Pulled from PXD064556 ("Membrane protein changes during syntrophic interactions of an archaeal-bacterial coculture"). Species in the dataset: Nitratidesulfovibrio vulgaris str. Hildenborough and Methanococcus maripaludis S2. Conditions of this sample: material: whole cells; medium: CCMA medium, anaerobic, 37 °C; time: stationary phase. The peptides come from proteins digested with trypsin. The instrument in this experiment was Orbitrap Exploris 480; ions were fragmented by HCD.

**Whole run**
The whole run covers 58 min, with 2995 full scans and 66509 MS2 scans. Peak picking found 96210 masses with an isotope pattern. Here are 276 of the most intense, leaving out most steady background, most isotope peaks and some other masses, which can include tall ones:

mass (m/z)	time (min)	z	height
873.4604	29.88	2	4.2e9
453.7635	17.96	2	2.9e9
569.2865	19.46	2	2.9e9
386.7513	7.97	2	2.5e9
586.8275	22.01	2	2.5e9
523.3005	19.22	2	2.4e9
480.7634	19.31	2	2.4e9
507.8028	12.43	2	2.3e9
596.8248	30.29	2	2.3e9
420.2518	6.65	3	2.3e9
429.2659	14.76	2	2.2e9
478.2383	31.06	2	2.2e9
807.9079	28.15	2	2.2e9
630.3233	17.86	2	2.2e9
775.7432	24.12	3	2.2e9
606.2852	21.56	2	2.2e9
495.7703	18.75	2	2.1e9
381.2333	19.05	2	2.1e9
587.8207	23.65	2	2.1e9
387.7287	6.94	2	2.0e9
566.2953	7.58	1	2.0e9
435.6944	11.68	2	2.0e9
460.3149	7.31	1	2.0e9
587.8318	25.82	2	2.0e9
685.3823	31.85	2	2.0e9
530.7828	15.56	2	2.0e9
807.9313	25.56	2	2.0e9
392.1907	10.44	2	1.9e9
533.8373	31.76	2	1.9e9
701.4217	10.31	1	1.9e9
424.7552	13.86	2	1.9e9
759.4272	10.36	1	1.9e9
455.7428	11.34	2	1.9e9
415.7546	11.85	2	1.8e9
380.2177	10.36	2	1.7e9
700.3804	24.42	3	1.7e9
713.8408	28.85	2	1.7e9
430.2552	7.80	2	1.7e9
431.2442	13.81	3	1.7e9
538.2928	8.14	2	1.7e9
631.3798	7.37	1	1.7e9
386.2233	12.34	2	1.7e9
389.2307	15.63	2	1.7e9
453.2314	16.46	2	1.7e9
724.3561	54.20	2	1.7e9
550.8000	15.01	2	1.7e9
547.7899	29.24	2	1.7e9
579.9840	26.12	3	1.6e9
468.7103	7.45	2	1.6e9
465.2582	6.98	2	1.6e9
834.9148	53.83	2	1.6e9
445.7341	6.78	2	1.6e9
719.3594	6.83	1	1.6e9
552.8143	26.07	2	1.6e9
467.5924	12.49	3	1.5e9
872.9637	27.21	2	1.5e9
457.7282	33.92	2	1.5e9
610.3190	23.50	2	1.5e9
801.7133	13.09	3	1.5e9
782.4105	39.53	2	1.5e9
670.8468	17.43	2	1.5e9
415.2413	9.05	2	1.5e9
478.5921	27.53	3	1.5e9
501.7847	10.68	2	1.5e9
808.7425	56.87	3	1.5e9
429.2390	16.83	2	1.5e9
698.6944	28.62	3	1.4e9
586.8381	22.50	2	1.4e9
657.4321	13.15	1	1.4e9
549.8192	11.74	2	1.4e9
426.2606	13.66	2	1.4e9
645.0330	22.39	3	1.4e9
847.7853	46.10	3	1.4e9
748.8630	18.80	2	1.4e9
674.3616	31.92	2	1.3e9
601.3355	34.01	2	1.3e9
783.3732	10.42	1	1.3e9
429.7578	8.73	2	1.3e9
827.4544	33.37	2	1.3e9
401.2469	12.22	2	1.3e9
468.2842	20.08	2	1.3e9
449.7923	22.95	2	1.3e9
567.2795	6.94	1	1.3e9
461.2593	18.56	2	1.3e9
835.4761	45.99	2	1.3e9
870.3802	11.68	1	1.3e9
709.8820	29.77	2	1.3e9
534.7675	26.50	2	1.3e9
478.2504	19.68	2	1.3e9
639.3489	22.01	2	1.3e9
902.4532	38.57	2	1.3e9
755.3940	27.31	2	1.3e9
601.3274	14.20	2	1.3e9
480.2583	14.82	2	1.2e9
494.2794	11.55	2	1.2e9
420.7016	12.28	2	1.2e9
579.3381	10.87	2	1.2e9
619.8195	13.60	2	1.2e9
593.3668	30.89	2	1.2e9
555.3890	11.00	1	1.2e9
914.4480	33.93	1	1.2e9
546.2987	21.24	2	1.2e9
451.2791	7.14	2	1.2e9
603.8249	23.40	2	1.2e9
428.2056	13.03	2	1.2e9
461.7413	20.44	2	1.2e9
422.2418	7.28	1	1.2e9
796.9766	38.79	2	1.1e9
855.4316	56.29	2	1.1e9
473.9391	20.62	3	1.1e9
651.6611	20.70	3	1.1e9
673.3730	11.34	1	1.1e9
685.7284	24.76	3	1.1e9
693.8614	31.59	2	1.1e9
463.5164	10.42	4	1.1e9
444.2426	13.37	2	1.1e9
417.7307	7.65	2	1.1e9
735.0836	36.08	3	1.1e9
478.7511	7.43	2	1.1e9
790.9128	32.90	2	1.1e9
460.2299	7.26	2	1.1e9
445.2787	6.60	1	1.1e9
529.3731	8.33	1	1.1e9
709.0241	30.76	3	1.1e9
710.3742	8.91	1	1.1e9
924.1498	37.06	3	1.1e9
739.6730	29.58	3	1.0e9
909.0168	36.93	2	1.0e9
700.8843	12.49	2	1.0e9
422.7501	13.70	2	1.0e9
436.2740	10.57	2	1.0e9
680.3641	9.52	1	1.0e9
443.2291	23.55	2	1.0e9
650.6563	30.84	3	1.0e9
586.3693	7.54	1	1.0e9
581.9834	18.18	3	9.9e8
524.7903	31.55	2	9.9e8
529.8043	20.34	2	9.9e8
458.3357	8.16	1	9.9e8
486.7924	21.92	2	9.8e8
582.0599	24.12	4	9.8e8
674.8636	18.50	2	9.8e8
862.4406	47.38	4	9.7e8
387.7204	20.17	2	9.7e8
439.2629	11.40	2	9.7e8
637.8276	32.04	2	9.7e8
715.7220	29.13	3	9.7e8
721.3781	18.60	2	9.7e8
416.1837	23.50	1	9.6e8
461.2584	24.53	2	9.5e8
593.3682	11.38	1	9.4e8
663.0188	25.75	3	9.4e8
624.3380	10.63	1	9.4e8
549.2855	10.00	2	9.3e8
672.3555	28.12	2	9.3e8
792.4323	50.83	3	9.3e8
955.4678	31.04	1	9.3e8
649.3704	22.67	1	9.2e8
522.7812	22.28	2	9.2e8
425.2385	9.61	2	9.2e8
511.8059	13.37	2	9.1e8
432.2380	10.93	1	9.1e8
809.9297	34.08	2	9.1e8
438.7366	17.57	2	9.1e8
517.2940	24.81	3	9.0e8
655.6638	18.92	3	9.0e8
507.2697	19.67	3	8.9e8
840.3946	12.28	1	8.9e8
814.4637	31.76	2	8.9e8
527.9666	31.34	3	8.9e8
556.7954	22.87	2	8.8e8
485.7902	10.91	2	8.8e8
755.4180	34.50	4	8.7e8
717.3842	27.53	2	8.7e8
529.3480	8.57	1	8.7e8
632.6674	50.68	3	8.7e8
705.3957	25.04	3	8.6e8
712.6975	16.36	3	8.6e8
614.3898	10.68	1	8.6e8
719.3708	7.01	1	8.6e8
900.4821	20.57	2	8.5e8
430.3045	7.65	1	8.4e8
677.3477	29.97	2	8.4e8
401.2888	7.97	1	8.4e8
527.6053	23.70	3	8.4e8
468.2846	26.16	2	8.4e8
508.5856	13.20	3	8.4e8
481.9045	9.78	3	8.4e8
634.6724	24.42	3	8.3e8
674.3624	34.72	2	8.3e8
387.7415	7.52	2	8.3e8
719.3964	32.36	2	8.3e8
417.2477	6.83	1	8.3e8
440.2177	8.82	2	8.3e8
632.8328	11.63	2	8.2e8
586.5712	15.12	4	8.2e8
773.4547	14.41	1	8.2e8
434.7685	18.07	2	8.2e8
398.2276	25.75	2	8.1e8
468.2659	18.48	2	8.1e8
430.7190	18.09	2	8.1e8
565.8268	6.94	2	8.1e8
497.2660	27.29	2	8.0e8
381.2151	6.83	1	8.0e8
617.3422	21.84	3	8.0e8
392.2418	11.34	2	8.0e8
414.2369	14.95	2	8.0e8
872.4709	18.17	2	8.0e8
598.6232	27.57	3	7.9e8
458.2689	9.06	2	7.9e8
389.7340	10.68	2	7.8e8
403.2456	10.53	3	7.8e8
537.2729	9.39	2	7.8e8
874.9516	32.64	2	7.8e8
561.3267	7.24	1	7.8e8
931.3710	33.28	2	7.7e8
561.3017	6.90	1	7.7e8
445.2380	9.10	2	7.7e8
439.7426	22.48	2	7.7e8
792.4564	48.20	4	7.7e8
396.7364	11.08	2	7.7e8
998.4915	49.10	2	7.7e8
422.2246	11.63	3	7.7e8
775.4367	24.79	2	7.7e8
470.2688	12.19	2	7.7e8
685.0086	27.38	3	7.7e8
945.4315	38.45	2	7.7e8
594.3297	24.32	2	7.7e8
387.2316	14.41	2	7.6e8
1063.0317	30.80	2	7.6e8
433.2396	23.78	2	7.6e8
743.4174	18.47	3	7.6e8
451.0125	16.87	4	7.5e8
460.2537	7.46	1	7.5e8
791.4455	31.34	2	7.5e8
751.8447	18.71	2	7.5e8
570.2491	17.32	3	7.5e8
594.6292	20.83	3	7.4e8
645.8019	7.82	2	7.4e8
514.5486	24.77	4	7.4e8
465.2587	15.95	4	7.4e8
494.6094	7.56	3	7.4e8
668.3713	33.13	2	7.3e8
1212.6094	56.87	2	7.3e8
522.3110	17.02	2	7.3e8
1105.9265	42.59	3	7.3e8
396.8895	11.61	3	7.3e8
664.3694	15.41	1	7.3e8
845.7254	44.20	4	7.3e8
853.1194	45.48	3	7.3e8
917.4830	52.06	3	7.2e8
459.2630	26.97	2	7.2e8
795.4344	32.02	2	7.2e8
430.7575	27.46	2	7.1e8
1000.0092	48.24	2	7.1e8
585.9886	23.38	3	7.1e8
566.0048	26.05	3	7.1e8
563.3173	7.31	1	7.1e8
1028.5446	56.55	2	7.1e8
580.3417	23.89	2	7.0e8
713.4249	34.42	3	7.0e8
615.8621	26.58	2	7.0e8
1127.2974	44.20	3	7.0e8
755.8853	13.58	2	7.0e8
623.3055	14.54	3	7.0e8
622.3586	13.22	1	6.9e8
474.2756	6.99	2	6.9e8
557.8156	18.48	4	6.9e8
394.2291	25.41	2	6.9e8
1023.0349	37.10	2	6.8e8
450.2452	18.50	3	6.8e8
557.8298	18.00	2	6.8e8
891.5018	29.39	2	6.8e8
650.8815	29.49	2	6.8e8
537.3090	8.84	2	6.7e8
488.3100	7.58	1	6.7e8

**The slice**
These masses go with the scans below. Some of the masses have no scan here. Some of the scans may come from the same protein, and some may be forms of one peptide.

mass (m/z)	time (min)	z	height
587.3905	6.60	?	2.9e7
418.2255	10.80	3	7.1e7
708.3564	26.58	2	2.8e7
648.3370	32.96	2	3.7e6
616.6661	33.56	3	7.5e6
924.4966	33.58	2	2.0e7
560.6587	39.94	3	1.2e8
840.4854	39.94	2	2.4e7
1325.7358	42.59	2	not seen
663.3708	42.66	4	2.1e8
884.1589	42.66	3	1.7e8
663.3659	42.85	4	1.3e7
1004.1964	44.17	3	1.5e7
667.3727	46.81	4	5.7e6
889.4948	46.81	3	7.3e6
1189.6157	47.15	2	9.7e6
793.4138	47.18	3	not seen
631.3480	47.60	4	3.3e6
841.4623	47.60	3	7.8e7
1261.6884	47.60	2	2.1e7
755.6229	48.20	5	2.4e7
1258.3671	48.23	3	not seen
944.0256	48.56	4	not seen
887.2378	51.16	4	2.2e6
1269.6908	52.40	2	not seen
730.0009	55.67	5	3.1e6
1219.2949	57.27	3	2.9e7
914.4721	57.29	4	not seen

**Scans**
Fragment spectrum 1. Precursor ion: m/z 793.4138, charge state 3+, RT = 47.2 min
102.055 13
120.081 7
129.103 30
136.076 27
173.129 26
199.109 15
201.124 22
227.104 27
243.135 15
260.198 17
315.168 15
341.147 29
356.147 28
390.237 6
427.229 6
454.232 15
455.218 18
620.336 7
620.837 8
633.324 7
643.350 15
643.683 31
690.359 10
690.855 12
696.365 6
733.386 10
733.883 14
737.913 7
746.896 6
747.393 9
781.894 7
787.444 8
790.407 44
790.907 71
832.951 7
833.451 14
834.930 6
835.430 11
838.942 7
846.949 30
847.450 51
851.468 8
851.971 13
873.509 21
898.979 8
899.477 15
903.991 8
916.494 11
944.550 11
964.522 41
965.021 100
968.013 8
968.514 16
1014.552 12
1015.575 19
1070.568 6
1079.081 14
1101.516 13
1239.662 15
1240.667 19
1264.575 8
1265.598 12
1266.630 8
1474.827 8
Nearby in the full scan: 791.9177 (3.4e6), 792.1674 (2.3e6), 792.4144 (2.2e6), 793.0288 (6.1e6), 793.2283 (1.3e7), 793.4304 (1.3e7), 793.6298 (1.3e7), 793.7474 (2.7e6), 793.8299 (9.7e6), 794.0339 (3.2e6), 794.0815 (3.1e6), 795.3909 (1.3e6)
Best candidate: GAGLGSAITDEEYVAAGAEILATAK
Probability correct: 90%
What each peak is: 102.055 imm(E); 129.103 y1-H2O; 136.076 imm(Y); 201.124 y2-NH3; 390.237 y4; 873.509 y9; 944.550 y10; 968.514 y19^2; 1015.575 y11; 1101.516 b12; 1264.575 b13

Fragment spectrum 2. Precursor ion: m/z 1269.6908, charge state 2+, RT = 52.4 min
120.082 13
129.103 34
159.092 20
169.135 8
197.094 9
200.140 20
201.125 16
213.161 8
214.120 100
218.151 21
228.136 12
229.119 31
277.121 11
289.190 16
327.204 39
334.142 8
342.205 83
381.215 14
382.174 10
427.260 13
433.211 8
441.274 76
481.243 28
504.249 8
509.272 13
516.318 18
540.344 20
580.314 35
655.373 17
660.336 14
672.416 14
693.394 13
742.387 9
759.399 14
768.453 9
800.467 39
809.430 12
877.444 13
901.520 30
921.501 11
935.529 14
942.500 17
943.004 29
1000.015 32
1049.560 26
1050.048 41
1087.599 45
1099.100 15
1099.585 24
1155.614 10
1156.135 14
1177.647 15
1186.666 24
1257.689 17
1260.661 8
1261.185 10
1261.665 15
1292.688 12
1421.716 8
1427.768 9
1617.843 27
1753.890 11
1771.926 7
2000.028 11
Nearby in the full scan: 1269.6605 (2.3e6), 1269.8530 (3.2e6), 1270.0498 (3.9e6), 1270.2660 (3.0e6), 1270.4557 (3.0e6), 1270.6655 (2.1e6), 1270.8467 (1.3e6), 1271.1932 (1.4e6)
Best candidate: DILVVDLH[Oxidation]PVEDEINKLAQYAK
Probability correct: 90%
What each peak is: 129.103 y1-H2O; 200.140 y2-H2O; 201.125 a2; 213.161 internal LV; 218.151 y2; 228.136 internal IN; 229.119 b2; 342.205 b3; 381.215 y3; 382.174 internal DLH[Oxidation]; 427.260 internal LVVD; 441.274 b4; 481.243 internal VDLH[Oxidation]; 509.272 y4; 540.344 b5; 580.314 y5; 655.373 b6; 693.394 y6; 768.453 b7; 809.430 y14^2; 877.444 y15-NH3^2; 921.501 b8; 935.529 y8; 942.500 y16^2; 943.004 y16^2+i; 1000.015 y17^2; 1049.560 y18^2; 1099.100 y19^2; 1155.614 y20^2; 1177.647 y10; 1260.661 prec-H2O^2; 1261.185 prec-NH3^2; 1292.688 y11; 1421.716 y12; 1617.843 y14; 1753.890 y15-NH3

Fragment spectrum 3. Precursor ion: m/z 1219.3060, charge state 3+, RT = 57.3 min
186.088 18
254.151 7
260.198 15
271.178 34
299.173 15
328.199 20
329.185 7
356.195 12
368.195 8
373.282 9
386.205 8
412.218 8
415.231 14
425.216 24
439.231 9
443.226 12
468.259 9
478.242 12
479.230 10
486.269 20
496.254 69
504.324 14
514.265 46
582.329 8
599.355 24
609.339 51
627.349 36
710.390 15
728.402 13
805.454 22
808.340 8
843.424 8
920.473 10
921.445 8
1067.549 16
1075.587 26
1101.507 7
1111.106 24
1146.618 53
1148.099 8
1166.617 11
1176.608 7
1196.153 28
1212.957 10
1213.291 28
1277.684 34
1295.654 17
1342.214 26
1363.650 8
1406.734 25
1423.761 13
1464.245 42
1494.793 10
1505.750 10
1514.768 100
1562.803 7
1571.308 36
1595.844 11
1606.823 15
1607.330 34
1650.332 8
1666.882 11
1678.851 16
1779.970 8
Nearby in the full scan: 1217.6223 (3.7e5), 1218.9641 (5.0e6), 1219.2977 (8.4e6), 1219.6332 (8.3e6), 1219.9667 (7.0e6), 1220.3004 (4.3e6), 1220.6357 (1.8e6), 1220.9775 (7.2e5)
Best candidate: GAGLGSAITDEEYVAAGAEILATAKEVFDTAEMIIK at M+1
Probability correct: 99%
What each peak is: 186.088 b3; 260.198 y2; 271.178 a4; 299.173 b4; 328.199 a5; 329.185 internal AKE; 356.195 b5; 373.282 y3; 415.231 a6; 425.216 b6-H2O; 443.226 b6; 486.269 a7; 496.254 b7-H2O; 504.324 y4; 514.265 b7; 599.355 a8; 609.339 b8-H2O; 627.349 b8; 710.390 b9-H2O; 728.402 b9; 805.454 y7; 843.424 b10; 920.473 y8; 1067.549 y9; 1075.587 y20^2; 1101.507 b12; 1111.106 y21^2; 1146.618 y22^2; 1166.617 y10; 1196.153 y23^2; 1212.957 prec-H2O^3; 1213.291 prec-NH3^3; 1277.684 y24^2; 1295.654 y11; 1342.214 y25^2; 1363.650 b14; 1406.734 y26^2; 1423.761 y12; 1464.245 y27^2; 1494.793 y13; 1505.750 y28-H2O^2; 1514.768 y28^2; 1562.803 y29-NH3^2; 1571.308 y29^2; 1595.844 y14; 1606.823 y30^2; 1607.330 y30^2+i; 1650.332 y31^2; 1666.882 y15; 1678.851 y32^2; 1779.970 y16

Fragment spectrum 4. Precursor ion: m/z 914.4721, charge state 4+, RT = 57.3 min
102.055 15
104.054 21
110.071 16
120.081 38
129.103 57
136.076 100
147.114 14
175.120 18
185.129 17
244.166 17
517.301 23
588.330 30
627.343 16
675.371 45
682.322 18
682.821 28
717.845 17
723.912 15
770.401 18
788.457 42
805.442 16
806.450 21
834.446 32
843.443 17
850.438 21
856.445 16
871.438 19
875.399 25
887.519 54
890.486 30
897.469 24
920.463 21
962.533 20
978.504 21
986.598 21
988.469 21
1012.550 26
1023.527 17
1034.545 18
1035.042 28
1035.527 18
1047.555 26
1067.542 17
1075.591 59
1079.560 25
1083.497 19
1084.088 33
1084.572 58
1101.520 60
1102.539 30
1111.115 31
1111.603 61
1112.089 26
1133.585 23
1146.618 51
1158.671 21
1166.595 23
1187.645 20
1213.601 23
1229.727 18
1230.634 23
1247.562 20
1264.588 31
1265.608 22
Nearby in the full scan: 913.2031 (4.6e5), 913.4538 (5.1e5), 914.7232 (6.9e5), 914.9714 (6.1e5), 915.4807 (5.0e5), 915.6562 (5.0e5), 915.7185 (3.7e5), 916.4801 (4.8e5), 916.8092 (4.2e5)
Best candidate: GAGLGSAITDEEYVAAGAEILATAKEVFDTAEMIIK
Probability correct: 90%
What each peak is: 102.055 imm(E); 104.054 imm(M); 120.081 imm(F); 129.103 y1-H2O; 136.076 imm(Y); 147.114 y1; 627.343 b8; 805.442 y7; 890.486 y16^2; 920.463 y8; 1067.542 y9; 1075.591 y20^2; 1083.497 b12-H2O; 1101.520 b12; 1146.618 y22^2; 1166.595 y10; 1187.645 y23-NH3^2; 1264.588 b13

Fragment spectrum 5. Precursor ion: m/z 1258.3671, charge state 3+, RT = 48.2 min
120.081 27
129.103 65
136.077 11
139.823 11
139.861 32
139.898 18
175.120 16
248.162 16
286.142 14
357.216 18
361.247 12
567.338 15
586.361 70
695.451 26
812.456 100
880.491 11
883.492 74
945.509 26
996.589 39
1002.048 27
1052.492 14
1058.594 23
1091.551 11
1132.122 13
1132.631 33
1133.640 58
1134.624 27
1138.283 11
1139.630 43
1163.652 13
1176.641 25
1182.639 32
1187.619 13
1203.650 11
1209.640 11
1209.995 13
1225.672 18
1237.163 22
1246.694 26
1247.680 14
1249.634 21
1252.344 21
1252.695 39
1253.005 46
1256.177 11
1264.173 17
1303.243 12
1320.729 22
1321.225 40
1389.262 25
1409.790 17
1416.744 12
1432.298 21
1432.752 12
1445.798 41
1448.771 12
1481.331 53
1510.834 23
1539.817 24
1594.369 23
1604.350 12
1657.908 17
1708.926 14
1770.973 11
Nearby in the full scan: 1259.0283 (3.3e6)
Best candidate: VKEPLKSEFELFKEGQILFTYLHLAPEPQLTK
Probability correct: 99%
What each peak is: 120.081 imm(F); 129.103 y1-H2O; 136.077 imm(Y); 248.162 y2; 357.216 b3; 361.247 y3; 586.361 y5; 695.451 b6; 812.456 y7; 883.492 y8; 945.509 b16^2; 996.589 y9; 1002.048 b17^2; 1058.594 b9; 1132.122 b19^2; 1132.631 b19^2+i; 1133.640 y10; 1139.630 y29^3; 1163.652 y20^2; 1182.639 b20^2; 1187.619 b10; 1252.344 prec-H2O^3; 1252.695 prec-NH3^3; 1264.173 b21^2; 1320.729 b22^2; 1321.225 b22^2+i; 1389.262 b23^2; 1409.790 y12; 1445.798 b24^2; 1481.331 b25^2; 1510.834 y13; 1539.817 y26^2; 1594.369 b27^2; 1657.908 y14; 1708.926 y29^2; 1770.973 y15

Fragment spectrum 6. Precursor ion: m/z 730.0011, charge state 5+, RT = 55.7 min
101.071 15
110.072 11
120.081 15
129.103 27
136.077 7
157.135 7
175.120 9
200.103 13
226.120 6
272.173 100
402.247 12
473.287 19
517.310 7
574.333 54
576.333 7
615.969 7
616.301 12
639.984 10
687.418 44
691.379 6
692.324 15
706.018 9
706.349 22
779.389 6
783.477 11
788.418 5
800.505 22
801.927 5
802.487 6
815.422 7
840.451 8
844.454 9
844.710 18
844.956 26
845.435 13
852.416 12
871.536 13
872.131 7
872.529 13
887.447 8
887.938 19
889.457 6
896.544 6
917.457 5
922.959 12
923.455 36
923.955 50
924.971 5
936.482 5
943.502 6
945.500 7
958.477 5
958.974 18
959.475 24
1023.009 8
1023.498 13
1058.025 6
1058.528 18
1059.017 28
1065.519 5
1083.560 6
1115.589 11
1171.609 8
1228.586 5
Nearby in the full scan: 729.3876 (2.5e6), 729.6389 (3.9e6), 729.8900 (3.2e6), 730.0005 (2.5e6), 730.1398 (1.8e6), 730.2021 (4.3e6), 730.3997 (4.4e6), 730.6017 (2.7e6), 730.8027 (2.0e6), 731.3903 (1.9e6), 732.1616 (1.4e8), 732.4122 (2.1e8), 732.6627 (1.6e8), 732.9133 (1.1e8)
Best candidate: KDILVVDLHPVEDEINKLAQYAKALENSLDPR
Probability correct: 90%
What each peak is: 101.071 imm(Q); 110.072 imm(H); 136.077 imm(Y); 175.120 y1; 226.120 b2-H2O; 272.173 y2; 517.310 b9^2; 788.418 y14^2; 801.927 b14^2; 844.956 y15^2; 896.544 b8
Another precursor seems to contribute: KEFGTEPGAFYKEAFAAAQALLTAVQR (4+), giving 402.247 y3; 473.287 y4; 574.333 y5; 687.418 y6; 692.324 b6; 800.505 y7; 871.536 y8

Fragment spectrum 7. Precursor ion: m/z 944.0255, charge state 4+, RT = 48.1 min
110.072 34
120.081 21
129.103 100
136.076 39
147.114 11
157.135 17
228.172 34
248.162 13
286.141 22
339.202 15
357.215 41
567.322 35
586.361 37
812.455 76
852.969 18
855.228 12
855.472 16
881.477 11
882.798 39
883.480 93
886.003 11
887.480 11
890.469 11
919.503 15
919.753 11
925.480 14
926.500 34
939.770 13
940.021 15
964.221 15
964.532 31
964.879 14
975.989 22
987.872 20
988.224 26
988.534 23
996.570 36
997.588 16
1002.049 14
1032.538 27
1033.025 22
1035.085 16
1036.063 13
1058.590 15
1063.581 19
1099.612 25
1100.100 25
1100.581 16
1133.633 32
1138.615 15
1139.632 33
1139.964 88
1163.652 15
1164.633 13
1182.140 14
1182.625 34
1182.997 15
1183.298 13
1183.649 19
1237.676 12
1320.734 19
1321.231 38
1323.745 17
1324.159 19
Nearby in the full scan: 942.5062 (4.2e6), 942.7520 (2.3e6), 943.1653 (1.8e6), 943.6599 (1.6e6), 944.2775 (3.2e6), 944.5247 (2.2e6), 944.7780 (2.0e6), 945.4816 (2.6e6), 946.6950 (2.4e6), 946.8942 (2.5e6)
The same neutral mass as scan 5, in a different charge state and at about the same time. The peaks in common include that scan's y2, y5, y7, y8, y9, y10, y20^2 and y29^3.
Best candidate: VKEPLKSEFELFKEGQILFTYLHLAPEPQLTK
Probability correct: 99%
What each peak is: 110.072 imm(H); 120.081 imm(F); 129.103 y1-H2O; 136.076 imm(Y); 147.114 y1; 228.172 b2; 248.162 y2; 339.202 b3-H2O; 357.215 b3; 567.322 y10^2; 586.361 y5; 812.455 y7; 852.969 b14^2; 881.477 b15^2; 883.480 y8; 886.003 y15^2; 926.500 b23^3; 939.770 prec-NH3^4; 940.021 prec-NH3^4+i; 987.872 b25^3; 996.570 y9; 1002.049 b17^2; 1035.085 y18^2; 1058.590 b9; 1099.612 y19^2; 1133.633 y10; 1139.632 y29^3; 1139.964 y29^3+i; 1163.652 y20^2; 1182.625 y30^3; 1320.734 b22^2; 1321.231 b22^2+i

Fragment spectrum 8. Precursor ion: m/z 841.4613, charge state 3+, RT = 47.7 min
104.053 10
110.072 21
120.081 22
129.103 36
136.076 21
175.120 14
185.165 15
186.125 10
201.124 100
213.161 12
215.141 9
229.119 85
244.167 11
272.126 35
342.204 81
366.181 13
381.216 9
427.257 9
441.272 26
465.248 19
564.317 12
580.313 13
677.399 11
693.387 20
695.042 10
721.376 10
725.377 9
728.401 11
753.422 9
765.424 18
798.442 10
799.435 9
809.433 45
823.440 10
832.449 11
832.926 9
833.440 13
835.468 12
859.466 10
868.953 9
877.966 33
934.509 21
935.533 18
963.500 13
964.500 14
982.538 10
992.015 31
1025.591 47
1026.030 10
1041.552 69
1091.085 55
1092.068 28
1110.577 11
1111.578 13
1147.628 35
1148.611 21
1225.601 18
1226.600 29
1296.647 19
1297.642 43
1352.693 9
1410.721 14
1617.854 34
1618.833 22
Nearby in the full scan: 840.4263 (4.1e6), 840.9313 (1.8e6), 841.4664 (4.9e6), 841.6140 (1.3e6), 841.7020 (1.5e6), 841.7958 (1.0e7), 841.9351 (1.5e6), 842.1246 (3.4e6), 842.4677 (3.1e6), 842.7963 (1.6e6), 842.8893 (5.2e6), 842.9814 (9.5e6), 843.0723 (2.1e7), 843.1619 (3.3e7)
Relative to scan 2, the neutral mass is about 16.00 Da lighter. The peaks in common include that scan's b3, b4, y3, y5, y6, y8, y14 and y14^2. Shifted by that mass, divided by the ion's charge: that scan's y16^2 to 934.509, y17^2 to 992.015, y18^2 to 1041.552, y19^2 to 1091.085, y20^2 to 1147.628.
Best candidate: DILVVDLHPVEDEINKLAQYAK
Probability correct: 99%
What each peak is: 110.072 imm(H); 129.103 y1-H2O; 136.076 imm(Y); 185.165 internal LV-CO; 201.124 a2; 213.161 internal LV; 229.119 b2; 342.204 b3; 366.181 internal DLH; 381.216 y3; 427.257 internal LVVD; 441.272 b4; 465.248 internal VDLH; 580.313 y5; 693.387 y6; 765.424 y20^3; 809.433 y14^2; 868.953 y15-H2O^2; 877.966 y15^2; 934.509 y16^2; 935.533 y8; 992.015 y17^2; 1041.552 y18^2; 1091.085 y19^2; 1147.628 y20^2; 1617.854 y14

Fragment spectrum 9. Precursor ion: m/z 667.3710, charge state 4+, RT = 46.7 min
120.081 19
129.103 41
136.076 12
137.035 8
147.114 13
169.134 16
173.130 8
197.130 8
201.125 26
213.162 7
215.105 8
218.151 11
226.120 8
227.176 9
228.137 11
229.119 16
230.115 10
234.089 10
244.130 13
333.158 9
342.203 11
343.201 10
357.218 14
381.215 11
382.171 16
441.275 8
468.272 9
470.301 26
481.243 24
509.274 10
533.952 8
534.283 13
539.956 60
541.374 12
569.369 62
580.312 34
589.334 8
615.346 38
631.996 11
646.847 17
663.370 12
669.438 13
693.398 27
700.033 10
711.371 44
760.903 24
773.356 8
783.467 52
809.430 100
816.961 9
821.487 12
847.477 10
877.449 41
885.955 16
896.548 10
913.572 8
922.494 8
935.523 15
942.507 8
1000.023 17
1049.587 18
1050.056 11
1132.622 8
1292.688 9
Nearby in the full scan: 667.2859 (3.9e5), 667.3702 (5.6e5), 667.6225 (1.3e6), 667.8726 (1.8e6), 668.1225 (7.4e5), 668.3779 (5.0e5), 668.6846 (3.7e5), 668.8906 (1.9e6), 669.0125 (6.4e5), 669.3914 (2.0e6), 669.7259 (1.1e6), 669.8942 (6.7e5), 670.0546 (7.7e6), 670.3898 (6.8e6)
Against scan 2, the neutral mass is about 128.09 Da heavier. Recurring here: scan 2's y4, y5, y6, y8, y11, y14^2, y16^2 and y17^2. Shifted by that mass: that scan's b3 to 470.301 (b4 here), b4 to 569.369 (b5 here), b6 to 783.467 (b7 here), b7 to 896.548 (b8 here).
Best candidate: KDILVVDLH[Oxidation]PVEDEINKLAQYAK
Probability correct: 90%
What each peak is: 129.103 y1-H2O; 136.076 imm(Y); 147.114 y1; 169.134 internal PV-CO; 197.130 internal PV; 201.125 y2-NH3; 213.162 internal LV; 215.105 internal VD; 218.151 y2; 226.120 b2-H2O; 227.176 internal IL; 228.137 internal IN; 229.119 internal DI; 244.130 b2; 342.203 internal DIL; 357.218 b3; 381.215 y3; 382.171 internal DLH[Oxidation]; 441.275 internal DILV; 468.272 y8^2; 470.301 b4; 481.243 internal VDLH[Oxidation]; 509.274 y4; 539.956 y14^3; 541.374 a5; 569.369 b5; 580.312 y5; 589.334 y10^2; 646.847 y11^2; 693.398 y6; 700.033 y18^3; 711.371 y12^2; 760.903 y13^2; 783.467 b7; 809.430 y14^2; 821.487 y7; 877.449 y15-NH3^2; 885.955 y15^2; 896.548 b8; 935.523 y8; 942.507 y16^2; 1000.023 y17^2; 1292.688 y11

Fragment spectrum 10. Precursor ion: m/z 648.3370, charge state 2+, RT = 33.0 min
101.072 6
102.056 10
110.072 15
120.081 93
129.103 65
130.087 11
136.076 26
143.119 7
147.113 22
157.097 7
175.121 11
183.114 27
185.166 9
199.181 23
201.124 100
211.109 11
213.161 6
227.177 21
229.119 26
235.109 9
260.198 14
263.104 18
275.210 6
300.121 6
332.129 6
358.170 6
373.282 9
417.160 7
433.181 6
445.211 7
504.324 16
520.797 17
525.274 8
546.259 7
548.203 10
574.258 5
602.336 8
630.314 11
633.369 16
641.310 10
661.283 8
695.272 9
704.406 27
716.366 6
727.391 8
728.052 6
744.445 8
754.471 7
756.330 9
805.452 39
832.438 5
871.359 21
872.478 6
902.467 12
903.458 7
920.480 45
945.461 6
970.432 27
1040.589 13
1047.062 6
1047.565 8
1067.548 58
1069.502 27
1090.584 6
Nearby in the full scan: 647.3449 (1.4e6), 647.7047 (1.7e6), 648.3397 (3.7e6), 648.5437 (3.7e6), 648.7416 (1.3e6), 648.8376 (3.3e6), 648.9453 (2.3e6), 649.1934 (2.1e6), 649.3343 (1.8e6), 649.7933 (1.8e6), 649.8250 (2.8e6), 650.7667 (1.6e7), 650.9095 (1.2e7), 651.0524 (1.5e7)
Against scan 4, this peptide measures about 2359.20 Da lighter. Shared peaks include that scan's y1, y7, y8 and y9.
Best candidate: EVFDTAEMIIK
Probability correct: 99%
What each peak is: 102.056 a1; 120.081 imm(F); 129.103 y1-H2O; 130.087 y1-NH3; 147.113 y1; 199.181 internal II-CO; 201.124 a2; 211.109 b2-H2O; 227.177 internal II; 229.119 b2; 235.109 internal FD-CO; 260.198 y2; 263.104 internal FD; 332.129 internal AEM; 373.282 y3; 445.211 internal AEMI; 504.324 y4; 525.274 y9-H2O^2; 574.258 b5-H2O; 633.369 y5; 704.406 y6; 805.452 y7; 902.467 y8-H2O; 903.458 y8-NH3; 920.480 y8; 1067.548 y9

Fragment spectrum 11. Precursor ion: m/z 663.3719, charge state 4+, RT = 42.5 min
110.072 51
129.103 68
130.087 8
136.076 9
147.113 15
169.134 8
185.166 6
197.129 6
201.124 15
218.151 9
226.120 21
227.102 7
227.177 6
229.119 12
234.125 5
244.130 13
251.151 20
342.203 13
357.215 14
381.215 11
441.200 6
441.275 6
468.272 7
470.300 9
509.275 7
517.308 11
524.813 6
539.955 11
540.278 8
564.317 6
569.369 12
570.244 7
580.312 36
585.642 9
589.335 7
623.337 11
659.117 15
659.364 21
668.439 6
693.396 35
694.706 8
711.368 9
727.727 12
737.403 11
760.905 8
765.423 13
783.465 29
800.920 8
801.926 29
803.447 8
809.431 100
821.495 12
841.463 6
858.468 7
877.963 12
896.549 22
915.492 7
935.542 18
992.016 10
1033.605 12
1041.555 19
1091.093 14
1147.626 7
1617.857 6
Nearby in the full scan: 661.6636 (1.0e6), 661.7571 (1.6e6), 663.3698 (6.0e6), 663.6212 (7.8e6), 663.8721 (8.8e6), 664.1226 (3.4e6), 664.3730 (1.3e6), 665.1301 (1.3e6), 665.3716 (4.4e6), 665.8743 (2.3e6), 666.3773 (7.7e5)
Relative to scan 9, the neutral mass is about 16.00 Da lighter. The peaks in common include that scan's y7, y8, y8^2, y10^2, y12^2, y13^2, y14^2 and y14^3. Moved by the same mass, divided by the ion's charge: that scan's y15^2 to 877.963, y17^2 to 992.016, y18^3 to 694.706.
Best candidate: KDILVVDLHPVEDEINKLAQYAK
Probability correct: 99%
What each peak is: 110.072 imm(H); 129.103 y1-H2O; 130.087 y1-NH3; 136.076 imm(Y); 147.113 y1; 169.134 internal PV-CO; 197.129 internal PV; 201.124 y2-NH3; 218.151 y2; 226.120 b2-H2O; 227.102 b2-NH3; 227.177 internal IL; 229.119 internal DI; 244.130 b2; 251.151 internal LH; 342.203 internal DIL; 357.215 b3; 381.215 y3; 441.200 internal PVED; 441.275 internal DILV; 468.272 y8^2; 470.300 b4; 509.275 y4; 517.308 b9^2; 524.813 y9^2; 539.955 y14^3; 569.369 b5; 570.244 internal PVEDE; 580.312 y5; 585.642 y15^3; 589.335 y10^2; 623.337 y16^3; 659.117 prec-NH3^4; 659.364 prec-NH3^4+i; 668.439 b6; 693.396 y6; 694.706 y18^3; 711.368 y12^2; 727.727 y19^3; 737.403 b13^2; 760.905 y13^2; 765.423 y20^3; 783.465 b7; 800.920 y14-NH3^2; 801.926 b14^2; 809.431 y14^2; 821.495 y7; 841.463 y22^3; 858.468 b15^2; 877.963 y15^2; 896.549 b8; 915.492 b16^2; 935.542 y8; 992.016 y17^2; 1033.605 b9; 1041.555 y18^2; 1091.093 y19^2; 1147.626 y20^2; 1617.857 y14

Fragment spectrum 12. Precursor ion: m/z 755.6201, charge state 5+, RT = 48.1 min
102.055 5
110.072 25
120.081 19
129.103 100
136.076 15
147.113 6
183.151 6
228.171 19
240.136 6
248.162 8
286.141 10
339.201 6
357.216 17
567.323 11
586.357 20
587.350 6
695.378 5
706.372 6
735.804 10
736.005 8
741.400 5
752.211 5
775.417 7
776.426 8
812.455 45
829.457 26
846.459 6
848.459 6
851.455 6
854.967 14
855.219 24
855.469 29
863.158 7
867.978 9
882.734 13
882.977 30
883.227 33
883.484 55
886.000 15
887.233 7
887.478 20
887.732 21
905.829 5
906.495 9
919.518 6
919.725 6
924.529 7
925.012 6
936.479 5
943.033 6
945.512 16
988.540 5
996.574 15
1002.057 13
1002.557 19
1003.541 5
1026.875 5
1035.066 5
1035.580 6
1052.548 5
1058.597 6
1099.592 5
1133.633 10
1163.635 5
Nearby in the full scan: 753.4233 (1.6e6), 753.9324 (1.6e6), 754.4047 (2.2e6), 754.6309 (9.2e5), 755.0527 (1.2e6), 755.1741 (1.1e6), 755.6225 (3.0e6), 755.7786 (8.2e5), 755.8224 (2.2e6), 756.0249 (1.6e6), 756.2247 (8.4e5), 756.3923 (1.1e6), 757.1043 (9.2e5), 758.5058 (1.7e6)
Best candidate: VKEPLESEFELFKEGQILFTYLHLAPEPQLTK
Probability correct: 90%
What each peak is: 102.055 imm(E); 110.072 imm(H); 120.081 imm(F); 129.103 y1-H2O; 136.076 imm(Y); 147.113 y1; 228.171 b2; 248.162 y2; 339.201 b3-H2O; 357.216 b3; 567.323 y10^2; 586.357 y5; 706.372 b18^3; 752.211 prec-NH3^5; 812.455 y7; 829.457 y14^2; 883.484 y8; 886.000 y15^2; 905.829 y23^3; 996.574 y9; 1026.875 y26^3; 1035.066 y18^2; 1099.592 y19^2; 1133.633 y10; 1163.635 y20^2

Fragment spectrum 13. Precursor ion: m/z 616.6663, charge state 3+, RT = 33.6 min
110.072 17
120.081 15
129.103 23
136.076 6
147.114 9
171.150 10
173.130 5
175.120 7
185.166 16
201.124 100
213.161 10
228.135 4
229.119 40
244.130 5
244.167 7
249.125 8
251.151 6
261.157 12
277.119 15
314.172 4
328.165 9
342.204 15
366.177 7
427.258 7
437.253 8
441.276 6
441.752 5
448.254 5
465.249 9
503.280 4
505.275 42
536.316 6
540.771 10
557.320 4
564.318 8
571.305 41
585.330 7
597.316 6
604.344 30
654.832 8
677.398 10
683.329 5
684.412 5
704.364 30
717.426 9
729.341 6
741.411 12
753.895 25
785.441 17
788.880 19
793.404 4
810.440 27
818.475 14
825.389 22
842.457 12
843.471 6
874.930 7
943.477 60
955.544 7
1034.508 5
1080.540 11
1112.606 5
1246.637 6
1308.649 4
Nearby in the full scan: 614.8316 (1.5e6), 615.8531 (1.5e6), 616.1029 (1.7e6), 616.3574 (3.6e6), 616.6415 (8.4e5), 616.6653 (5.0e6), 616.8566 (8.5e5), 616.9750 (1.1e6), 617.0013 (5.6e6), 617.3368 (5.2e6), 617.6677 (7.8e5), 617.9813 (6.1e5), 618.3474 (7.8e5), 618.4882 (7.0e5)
Relative to scan 8, this peptide measures about 674.39 Da lighter. The peaks in common include that scan's b2, b3 and b4. Shifted by that mass, divided by the ion's charge: scan 8's y14 to 943.477 (y8 here), y15^2 to 540.771 (y9^2 here), y16^2 to 597.316 (y10^2 here), y17^2 to 654.832 (y11^2 here), y18^2 to 704.364 (y12^2 here).
Best candidate: DILVVDLHPVEDEINK
Probability correct: 99%
What each peak is: 110.072 imm(H); 129.103 y1-H2O; 147.114 y1; 185.166 internal LV-CO; 201.124 a2; 213.161 internal LV; 228.135 internal IN; 229.119 b2; 244.130 y2-NH3; 251.151 internal LH; 261.157 y2; 314.172 internal VVD; 342.204 b3; 366.177 internal DLH; 427.258 internal LVVD; 441.276 b4; 465.249 internal VDLH; 503.280 y4; 540.771 y9^2; 597.316 y10^2; 654.832 y11^2; 683.329 internal PVEDEI; 704.364 y12^2; 729.341 y6-H2O; 753.895 y13^2; 810.440 y14^2; 943.477 y8; 1080.540 y9; 1308.649 y11

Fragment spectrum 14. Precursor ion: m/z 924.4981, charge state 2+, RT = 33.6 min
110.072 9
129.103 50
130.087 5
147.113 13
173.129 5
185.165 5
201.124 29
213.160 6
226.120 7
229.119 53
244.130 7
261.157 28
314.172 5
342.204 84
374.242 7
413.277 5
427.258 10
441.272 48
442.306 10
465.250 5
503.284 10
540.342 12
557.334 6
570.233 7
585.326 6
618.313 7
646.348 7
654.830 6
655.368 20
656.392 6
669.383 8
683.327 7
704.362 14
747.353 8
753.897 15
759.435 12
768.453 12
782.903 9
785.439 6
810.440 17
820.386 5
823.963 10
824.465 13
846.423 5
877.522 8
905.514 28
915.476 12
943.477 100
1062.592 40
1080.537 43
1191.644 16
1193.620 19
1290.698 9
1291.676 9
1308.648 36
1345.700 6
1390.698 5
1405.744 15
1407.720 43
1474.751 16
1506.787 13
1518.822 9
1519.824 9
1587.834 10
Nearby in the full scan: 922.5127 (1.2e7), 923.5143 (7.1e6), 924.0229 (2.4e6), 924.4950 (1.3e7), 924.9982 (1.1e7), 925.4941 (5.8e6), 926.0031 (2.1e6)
The same neutral mass as scan 13, in a different charge state and at about the same time. The peaks in common include that scan's y4, y8, y9, y11, y11^2, y12^2, y13^2 and y14^2.
Best candidate: DILVVDLHPVEDEINK
Probability correct: 99%
What each peak is: 110.072 imm(H); 129.103 y1-H2O; 130.087 y1-NH3; 147.113 y1; 185.165 internal LV-CO; 201.124 a2; 213.160 internal LV; 229.119 b2; 244.130 y2-NH3; 261.157 y2; 314.172 internal VVD; 342.204 b3; 374.242 y3; 413.277 a4; 427.258 internal LVVD; 441.272 b4; 465.250 internal VDLH; 503.284 y4; 540.342 b5; 618.313 y5; 654.830 y11^2; 655.368 b6; 683.327 internal PVEDEI; 704.362 y12^2; 747.353 y6; 753.897 y13^2; 768.453 b7; 810.440 y14^2; 846.423 y7; 877.522 a8; 905.514 b8; 943.477 y8; 1080.537 y9; 1193.620 y10; 1308.648 y11; 1345.700 b12; 1390.698 y12-NH3; 1407.720 y12; 1474.751 b13; 1506.787 y13; 1587.834 b14

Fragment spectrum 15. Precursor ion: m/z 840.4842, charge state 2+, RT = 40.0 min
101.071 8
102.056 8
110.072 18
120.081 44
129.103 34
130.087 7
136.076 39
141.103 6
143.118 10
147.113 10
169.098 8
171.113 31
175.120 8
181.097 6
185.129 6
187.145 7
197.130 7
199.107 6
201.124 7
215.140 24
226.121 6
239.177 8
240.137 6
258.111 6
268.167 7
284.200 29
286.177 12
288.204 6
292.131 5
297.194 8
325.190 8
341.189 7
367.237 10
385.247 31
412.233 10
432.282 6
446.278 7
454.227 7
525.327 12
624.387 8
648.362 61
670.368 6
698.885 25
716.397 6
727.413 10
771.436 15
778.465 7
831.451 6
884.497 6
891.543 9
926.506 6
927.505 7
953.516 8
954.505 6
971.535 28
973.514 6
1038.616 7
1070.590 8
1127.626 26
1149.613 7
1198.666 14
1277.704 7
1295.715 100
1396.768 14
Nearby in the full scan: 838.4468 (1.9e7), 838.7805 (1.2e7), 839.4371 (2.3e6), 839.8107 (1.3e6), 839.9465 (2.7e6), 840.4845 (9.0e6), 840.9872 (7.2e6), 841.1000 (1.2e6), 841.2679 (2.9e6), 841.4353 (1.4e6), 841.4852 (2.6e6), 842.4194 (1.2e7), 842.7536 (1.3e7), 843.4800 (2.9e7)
Best candidate: VAITPAGVEAFVLAGHK
Probability correct: 99%
What each peak is: 102.056 imm(E); 110.072 imm(H); 120.081 imm(F); 129.103 y1-H2O; 130.087 y1-NH3; 141.103 internal PA-CO; 143.118 a2; 147.113 y1; 169.098 internal PA; 171.113 b2; 181.097 internal TP-H2O; 185.129 internal AI; 187.145 internal IT-CO; 197.130 internal IT-H2O; 199.107 internal TP; 215.140 internal IT; 226.121 internal PAG; 268.167 internal AIT-H2O; 284.200 b3; 286.177 internal AIT; 325.190 internal PAGV; 367.237 b4-H2O; 385.247 b4; 412.233 y4; 624.387 y6; 648.362 y13^2; 698.885 y14^2; 953.516 y9-H2O; 954.505 y9-NH3; 971.535 y9; 1127.626 y11; 1198.666 y12; 1277.704 y13-H2O; 1295.715 y13

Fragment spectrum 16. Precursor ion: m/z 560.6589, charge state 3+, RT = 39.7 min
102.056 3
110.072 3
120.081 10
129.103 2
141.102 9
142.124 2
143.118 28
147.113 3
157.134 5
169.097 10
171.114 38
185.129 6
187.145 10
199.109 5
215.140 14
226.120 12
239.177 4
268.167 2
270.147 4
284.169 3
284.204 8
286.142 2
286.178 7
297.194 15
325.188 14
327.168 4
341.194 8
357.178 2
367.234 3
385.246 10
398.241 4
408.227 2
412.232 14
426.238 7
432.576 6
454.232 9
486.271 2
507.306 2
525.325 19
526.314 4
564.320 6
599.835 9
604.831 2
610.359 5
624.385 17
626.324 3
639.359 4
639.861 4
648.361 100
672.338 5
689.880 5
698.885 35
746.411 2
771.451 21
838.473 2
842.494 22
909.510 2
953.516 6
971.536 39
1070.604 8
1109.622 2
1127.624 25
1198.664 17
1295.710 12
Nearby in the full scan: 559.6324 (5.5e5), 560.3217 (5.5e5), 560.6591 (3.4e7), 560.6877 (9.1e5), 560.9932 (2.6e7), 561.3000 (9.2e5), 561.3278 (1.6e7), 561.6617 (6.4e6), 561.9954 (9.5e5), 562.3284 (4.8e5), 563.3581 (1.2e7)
The same neutral mass as scan 15, at another charge and at about the same time. The peaks in common include scan 15's y4, y6, y9, y11, y12, y13, y13^2 and y14^2.
Best candidate: VAITPAGVEAFVLAGHK
Probability correct: 99%
What each peak is: 102.056 imm(E); 110.072 imm(H); 120.081 imm(F); 129.103 y1-H2O; 141.102 internal PA-CO; 143.118 a2; 147.113 y1; 157.134 internal AI-CO; 169.097 internal PA; 171.114 b2; 185.129 internal AI; 187.145 internal IT-CO; 199.109 internal TP; 215.140 internal IT; 226.120 internal PAG; 268.167 internal AIT-H2O; 270.147 internal TPA; 286.142 internal GVE; 286.178 internal AIT; 325.188 internal PAGV; 327.168 internal TPAG; 341.194 y3; 357.178 internal AGVE; 367.234 b4-H2O; 385.246 b4; 412.232 y4; 454.232 internal PAGVE; 486.271 y9^2; 564.320 y11^2; 599.835 y12^2; 610.359 b7; 624.385 y6; 639.359 y13-H2O^2; 639.861 y13-H2O^2+i; 648.361 y13^2; 689.880 y14-H2O^2; 698.885 y14^2; 771.451 y7; 838.473 b9; 842.494 y8; 909.510 b10; 953.516 y9-H2O; 971.536 y9; 1070.604 y10; 1109.622 y11-H2O; 1127.624 y11; 1198.664 y12; 1295.710 y13

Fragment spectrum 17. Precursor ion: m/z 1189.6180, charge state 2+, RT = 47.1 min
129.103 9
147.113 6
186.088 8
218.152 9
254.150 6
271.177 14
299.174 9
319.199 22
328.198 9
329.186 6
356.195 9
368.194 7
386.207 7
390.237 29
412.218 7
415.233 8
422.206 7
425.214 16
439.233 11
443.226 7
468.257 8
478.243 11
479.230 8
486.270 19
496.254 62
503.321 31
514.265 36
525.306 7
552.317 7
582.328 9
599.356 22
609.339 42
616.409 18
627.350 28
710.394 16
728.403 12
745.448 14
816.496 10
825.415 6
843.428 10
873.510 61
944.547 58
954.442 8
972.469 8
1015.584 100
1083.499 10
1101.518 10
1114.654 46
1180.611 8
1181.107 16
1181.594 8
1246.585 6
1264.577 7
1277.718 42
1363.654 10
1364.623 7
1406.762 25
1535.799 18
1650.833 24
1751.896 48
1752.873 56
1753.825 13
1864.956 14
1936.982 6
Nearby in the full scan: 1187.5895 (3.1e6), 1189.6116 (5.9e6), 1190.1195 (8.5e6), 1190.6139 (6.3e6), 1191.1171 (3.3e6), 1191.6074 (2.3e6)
The same neutral mass as scan 1, at another charge and at about the same time. Shared peaks include scan 1's b12, b13, y4, y9, y10 and y11.
Best candidate: GAGLGSAITDEEYVAAGAEILATAK
Probability correct: 99%
What each peak is: 129.103 y1-H2O; 147.113 y1; 186.088 b3; 218.152 y2; 271.177 a4; 299.174 b4; 319.199 y3; 328.198 a5; 329.186 internal LGSA; 356.195 b5; 390.237 y4; 415.233 a6; 425.214 b6-H2O; 443.226 b6; 486.270 a7; 496.254 b7-H2O; 503.321 y5; 514.265 b7; 599.356 a8; 609.339 b8-H2O; 616.409 y6; 627.350 b8; 710.394 b9-H2O; 728.403 b9; 745.448 y7; 816.496 y8; 825.415 b10-H2O; 843.428 b10; 873.510 y9; 944.547 y10; 972.469 b11; 1015.584 y11; 1083.499 b12-H2O; 1101.518 b12; 1114.654 y12; 1180.611 prec-H2O^2; 1181.107 prec-NH3^2; 1264.577 b13; 1277.718 y13; 1363.654 b14; 1406.762 y14; 1535.799 y15; 1650.833 y16; 1751.896 y17; 1864.956 y18

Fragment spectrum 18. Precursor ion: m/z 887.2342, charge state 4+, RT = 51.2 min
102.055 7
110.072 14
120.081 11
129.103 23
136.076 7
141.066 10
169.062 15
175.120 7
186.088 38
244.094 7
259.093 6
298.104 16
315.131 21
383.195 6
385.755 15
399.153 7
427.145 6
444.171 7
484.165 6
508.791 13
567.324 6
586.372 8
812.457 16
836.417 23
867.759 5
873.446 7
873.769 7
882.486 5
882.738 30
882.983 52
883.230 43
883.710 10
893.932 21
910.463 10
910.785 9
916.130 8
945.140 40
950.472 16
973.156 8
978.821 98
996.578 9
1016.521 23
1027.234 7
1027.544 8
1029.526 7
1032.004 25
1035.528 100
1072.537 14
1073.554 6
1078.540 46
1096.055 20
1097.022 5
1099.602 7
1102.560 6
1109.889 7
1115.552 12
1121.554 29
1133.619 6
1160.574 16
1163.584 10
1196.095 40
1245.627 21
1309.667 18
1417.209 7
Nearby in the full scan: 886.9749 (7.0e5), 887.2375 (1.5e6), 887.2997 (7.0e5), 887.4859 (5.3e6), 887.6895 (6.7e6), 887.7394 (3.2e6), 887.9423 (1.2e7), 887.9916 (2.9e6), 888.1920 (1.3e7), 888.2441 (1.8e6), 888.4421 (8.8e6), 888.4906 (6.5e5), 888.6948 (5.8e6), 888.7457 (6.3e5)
Against scan 7, this peptide measures about 227.17 Da lighter. Shared peaks include that scan's y7, y9, y10^2 and y19^2.
Best candidate: EPLKSEFELFKEGQILFTYLHLAPEPQLTK
Probability correct: 60%
What each peak is: 102.055 a1; 110.072 imm(H); 120.081 imm(F); 129.103 y1-H2O; 136.076 imm(Y); 567.324 y10^2; 812.457 y7; 882.738 prec-H2O^4; 882.983 prec-NH3^4; 883.230 prec-NH3^4+i; 996.578 y9; 1073.554 b9; 1099.602 y19^2

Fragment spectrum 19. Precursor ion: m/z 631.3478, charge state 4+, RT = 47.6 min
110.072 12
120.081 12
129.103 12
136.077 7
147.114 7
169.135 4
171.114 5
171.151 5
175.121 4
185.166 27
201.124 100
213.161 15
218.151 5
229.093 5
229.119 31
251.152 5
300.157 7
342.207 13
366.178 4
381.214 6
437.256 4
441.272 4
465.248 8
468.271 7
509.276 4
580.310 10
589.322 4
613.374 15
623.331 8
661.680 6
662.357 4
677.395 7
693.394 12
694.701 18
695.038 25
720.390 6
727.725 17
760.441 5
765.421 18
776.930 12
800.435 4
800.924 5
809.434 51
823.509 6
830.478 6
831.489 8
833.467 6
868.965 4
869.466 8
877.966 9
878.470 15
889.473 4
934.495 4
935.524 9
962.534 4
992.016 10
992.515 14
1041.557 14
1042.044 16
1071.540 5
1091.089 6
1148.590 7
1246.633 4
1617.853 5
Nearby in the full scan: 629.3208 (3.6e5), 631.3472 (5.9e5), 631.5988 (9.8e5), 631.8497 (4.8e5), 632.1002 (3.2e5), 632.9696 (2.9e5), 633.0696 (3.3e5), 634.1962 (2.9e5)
Same neutral mass as scan 8, at another charge and at about the same time. The peaks in common include that scan's y14, y14^2, y15^2, y16^2, y17^2, y18^2, y19^2 and y20^3.
Best candidate: DILVVDLHPVEDEINKLAQYAK
Probability correct: 99%
What each peak is: 110.072 imm(H); 129.103 y1-H2O; 136.077 imm(Y); 147.114 y1; 185.166 internal LV-CO; 201.124 a2; 213.161 internal LV; 218.151 y2; 229.119 b2; 251.152 internal LH; 342.207 b3; 366.178 internal DLH; 381.214 y3; 441.272 b4; 465.248 internal VDLH; 468.271 y8^2; 509.276 y4; 580.310 y5; 623.331 y16^3; 661.680 y17^3; 693.394 y6; 694.701 y18^3; 695.038 y18^3+i; 727.725 y19^3; 765.421 y20^3; 800.435 y14-H2O^2; 800.924 y14-NH3^2; 809.434 y14^2; 868.965 y15-H2O^2; 869.466 y15-H2O^2+i; 877.966 y15^2; 878.470 y15^2+i; 934.495 y16^2; 935.524 y8; 992.016 y17^2; 992.515 y17^2+i; 1041.557 y18^2; 1091.089 y19^2; 1617.853 y14

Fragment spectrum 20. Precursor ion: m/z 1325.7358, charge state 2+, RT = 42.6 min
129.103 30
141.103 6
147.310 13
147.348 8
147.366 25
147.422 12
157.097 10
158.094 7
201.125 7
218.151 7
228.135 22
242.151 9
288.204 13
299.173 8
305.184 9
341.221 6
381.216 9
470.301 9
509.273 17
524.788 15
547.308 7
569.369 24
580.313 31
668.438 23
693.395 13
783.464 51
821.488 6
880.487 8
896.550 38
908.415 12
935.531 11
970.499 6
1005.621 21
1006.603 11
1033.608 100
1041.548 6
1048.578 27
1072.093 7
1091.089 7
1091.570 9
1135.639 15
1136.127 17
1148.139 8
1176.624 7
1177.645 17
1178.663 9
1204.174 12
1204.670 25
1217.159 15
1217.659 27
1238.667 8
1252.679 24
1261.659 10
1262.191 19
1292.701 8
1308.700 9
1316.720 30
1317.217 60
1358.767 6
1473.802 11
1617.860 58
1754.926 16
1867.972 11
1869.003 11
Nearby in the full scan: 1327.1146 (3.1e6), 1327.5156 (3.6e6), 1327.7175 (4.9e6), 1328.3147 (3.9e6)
The same neutral mass as scan 11, in a different charge state and at about the same time. Shared peaks include scan 11's y4, y5, y6, y7, y8, y14, y18^2 and y19^2.
Best candidate: KDILVVDLHPVEDEINKLAQYAK
Probability correct: 99%
What each peak is: 129.103 y1-H2O; 201.125 y2-NH3; 218.151 y2; 228.135 internal IN; 381.216 y3; 470.301 b4; 509.273 y4; 569.369 b5; 580.313 y5; 668.438 b6; 693.395 y6; 783.464 b7; 821.488 y7; 896.550 b8; 935.531 y8; 1033.608 b9; 1041.548 y18^2; 1091.089 y19^2; 1135.639 b20^2; 1177.645 y10; 1204.174 y21^2; 1204.670 y21^2+i; 1217.159 b21^2; 1217.659 b21^2+i; 1252.679 b22^2; 1292.701 y11; 1316.720 prec-H2O^2; 1317.217 prec-NH3^2; 1358.767 b12; 1473.802 b13; 1617.860 y14; 1754.926 y15; 1867.972 y16

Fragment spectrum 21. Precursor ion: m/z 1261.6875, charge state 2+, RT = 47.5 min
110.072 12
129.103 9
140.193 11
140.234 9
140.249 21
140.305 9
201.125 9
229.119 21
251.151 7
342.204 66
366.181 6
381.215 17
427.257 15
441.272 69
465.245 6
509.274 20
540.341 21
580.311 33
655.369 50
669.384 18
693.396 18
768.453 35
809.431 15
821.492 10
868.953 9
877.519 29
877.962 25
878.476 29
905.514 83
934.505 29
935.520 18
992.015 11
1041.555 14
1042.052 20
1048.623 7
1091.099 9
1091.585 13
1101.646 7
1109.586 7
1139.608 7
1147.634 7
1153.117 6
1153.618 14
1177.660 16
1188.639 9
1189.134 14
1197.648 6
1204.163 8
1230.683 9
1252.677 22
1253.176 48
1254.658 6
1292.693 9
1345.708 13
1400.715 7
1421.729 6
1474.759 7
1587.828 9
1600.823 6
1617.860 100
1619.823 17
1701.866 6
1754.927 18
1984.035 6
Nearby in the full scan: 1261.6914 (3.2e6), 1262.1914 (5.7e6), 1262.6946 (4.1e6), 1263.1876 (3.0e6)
The same neutral mass as scan 8, in a different charge state and at about the same time. Shared peaks include that scan's y14, y14^2, y15^2, y16^2, y17^2, y18^2, y19^2 and y20^2.
Best candidate: DILVVDLHPVEDEINKLAQYAK
Probability correct: 99%
What each peak is: 110.072 imm(H); 129.103 y1-H2O; 201.125 a2; 229.119 b2; 251.151 internal LH; 342.204 b3; 366.181 internal DLH; 381.215 y3; 427.257 internal LVVD; 441.272 b4; 465.245 internal VDLH; 509.274 y4; 540.341 b5; 580.311 y5; 655.369 b6; 693.396 y6; 768.453 b7; 809.431 y14^2; 821.492 y7; 868.953 y15-H2O^2; 877.519 a8; 877.962 y15^2; 905.514 b8; 934.505 y16^2; 935.520 y8; 992.015 y17^2; 1041.555 y18^2; 1042.052 y18^2+i; 1048.623 y9; 1091.099 y19^2; 1101.646 b10; 1147.634 y20^2; 1153.117 b20^2; 1153.618 b20^2+i; 1177.660 y10; 1188.639 b21^2; 1189.134 b21^2+i; 1204.163 y21^2; 1230.683 b11; 1252.677 prec-H2O^2; 1253.176 prec-NH3^2; 1292.693 y11; 1345.708 b12; 1421.729 y12; 1474.759 b13; 1587.828 b14; 1600.823 y14-NH3; 1617.860 y14; 1701.866 b15; 1754.927 y15

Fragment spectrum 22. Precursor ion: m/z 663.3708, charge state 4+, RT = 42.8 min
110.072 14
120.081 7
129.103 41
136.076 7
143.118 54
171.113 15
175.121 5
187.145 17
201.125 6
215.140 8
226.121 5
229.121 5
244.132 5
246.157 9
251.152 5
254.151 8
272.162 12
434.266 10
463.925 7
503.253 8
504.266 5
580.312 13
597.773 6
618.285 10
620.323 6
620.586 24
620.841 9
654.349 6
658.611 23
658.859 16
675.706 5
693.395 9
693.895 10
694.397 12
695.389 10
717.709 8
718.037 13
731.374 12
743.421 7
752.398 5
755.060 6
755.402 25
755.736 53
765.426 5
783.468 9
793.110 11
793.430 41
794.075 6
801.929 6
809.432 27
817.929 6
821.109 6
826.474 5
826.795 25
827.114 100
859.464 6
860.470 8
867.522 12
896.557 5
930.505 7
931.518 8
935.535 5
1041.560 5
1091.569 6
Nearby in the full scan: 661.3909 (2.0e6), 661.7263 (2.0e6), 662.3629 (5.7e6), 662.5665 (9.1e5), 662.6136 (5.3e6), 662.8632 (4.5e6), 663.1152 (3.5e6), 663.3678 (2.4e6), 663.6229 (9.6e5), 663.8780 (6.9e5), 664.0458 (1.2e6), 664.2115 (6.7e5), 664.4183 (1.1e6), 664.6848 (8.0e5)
The same neutral mass as scan 20, in a different charge state and at about the same time. The peaks in common include that scan's b7, b8, y5, y6, y8 and y18^2.
Best candidate: KDILVVDLHPVEDEINKLAQYAK
Probability correct: 90%
What each peak is: 110.072 imm(H); 129.103 y1-H2O; 136.076 imm(Y); 201.125 y2-NH3; 226.121 b2-H2O; 244.132 b2; 580.312 y5; 658.859 prec-H2O^4; 693.395 y6; 752.398 y13-NH3^2; 765.426 y20^3; 783.468 b7; 793.430 b14-NH3^2; 801.929 b14^2; 809.432 y14^2; 896.557 b8; 935.535 y8; 1041.560 y18^2

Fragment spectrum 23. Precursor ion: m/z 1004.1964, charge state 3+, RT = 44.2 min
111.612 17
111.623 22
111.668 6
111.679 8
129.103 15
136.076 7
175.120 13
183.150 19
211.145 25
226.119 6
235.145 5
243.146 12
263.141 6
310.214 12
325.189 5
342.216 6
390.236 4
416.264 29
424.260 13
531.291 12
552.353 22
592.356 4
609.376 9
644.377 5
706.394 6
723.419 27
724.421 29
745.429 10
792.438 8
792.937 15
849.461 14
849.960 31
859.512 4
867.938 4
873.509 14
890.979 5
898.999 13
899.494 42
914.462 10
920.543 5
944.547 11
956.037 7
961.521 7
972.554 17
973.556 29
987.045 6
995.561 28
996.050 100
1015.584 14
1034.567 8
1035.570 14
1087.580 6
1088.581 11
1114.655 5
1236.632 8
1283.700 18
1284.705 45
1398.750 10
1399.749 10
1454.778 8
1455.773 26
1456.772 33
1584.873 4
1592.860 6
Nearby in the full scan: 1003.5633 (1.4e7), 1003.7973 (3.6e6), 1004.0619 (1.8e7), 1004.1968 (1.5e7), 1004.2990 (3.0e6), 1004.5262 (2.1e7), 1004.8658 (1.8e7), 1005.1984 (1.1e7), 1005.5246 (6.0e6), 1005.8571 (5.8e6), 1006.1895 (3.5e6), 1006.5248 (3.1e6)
Against scan 17, this peptide measures about 632.35 Da heavier. Recurring here: that scan's y4, y9, y10, y11 and y12.
Best candidate: VYIEKGAGLGSAITDEEYVAAGAEILATAK
Probability correct: 60%
What each peak is: 129.103 y1-H2O; 136.076 imm(Y); 235.145 a2; 263.141 b2; 390.236 y4; 867.938 y17-NH3^2; 873.509 y9; 944.547 y10; 1015.584 y11; 1114.655 y12

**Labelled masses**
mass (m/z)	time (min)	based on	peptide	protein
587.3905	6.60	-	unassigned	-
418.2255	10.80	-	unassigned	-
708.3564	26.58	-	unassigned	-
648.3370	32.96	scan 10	EVFDTAEMIIK	ald
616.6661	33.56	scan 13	DILVVDLHPVEDEINK	mtrB
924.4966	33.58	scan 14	DILVVDLHPVEDEINK	mtrB
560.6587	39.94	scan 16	VAITPAGVEAFVLAGHK	ald
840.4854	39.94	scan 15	VAITPAGVEAFVLAGHK	ald
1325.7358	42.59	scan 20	KDILVVDLHPVEDEINKLAQYAK	mtrB
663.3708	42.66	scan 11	KDILVVDLHPVEDEINKLAQYAK	mtrB
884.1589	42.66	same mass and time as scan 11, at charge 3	KDILVVDLHPVEDEINKLAQYAK	mtrB
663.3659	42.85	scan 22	KDILVVDLHPVEDEINKLAQYAK	mtrB
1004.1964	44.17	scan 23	VYIEKGAGLGSAITDEEYVAAGAEILATAK (uncertain)	ald, if the peptide is right
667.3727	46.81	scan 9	KDILVVDLH[Oxidation]PVEDEINKLAQYAK	mtrB
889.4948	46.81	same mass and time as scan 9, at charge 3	KDILVVDLH[Oxidation]PVEDEINKLAQYAK	mtrB
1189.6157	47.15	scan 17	GAGLGSAITDEEYVAAGAEILATAK	ald
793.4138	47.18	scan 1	GAGLGSAITDEEYVAAGAEILATAK	ald
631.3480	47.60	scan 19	DILVVDLHPVEDEINKLAQYAK	mtrB
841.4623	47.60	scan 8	DILVVDLHPVEDEINKLAQYAK	mtrB
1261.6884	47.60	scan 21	DILVVDLHPVEDEINKLAQYAK	mtrB
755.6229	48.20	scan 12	VKEPLESEFELFKEGQILFTYLHLAPEPQLTK	a variant or close relative of ald
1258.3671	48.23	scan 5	VKEPLKSEFELFKEGQILFTYLHLAPEPQLTK	ald
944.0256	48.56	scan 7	VKEPLKSEFELFKEGQILFTYLHLAPEPQLTK	ald
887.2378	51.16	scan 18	EPLKSEFELFKEGQILFTYLHLAPEPQLTK (uncertain)	ald, if the peptide is right
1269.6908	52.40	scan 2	DILVVDLH[Oxidation]PVEDEINKLAQYAK	mtrB
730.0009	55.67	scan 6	KDILVVDLHPVEDEINKLAQYAKALENSLDPR	mtrB
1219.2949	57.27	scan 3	GAGLGSAITDEEYVAAGAEILATAKEVFDTAEMIIK at M+1	ald
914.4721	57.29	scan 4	GAGLGSAITDEEYVAAGAEILATAKEVFDTAEMIIK	ald

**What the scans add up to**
- Scans 1, 3, 4, 5, 7, 10, 12, 15, 16 and 17: 6 peptides of Alanine dehydrogenase (ald, Q6LX40, Methanococcus maripaludis) or of its close relatives. Scans 18 and 23 may belong here too.
- Scans 2, 6, 8, 9, 11, 13, 14, 19, 20, 21 and 22: 4 peptides of Tetrahydromethanopterin S-methyltransferase subunit B (mtrB, Q6LWZ1, Methanococcus maripaludis). These scans cover residues 26-57 of its 108 residues.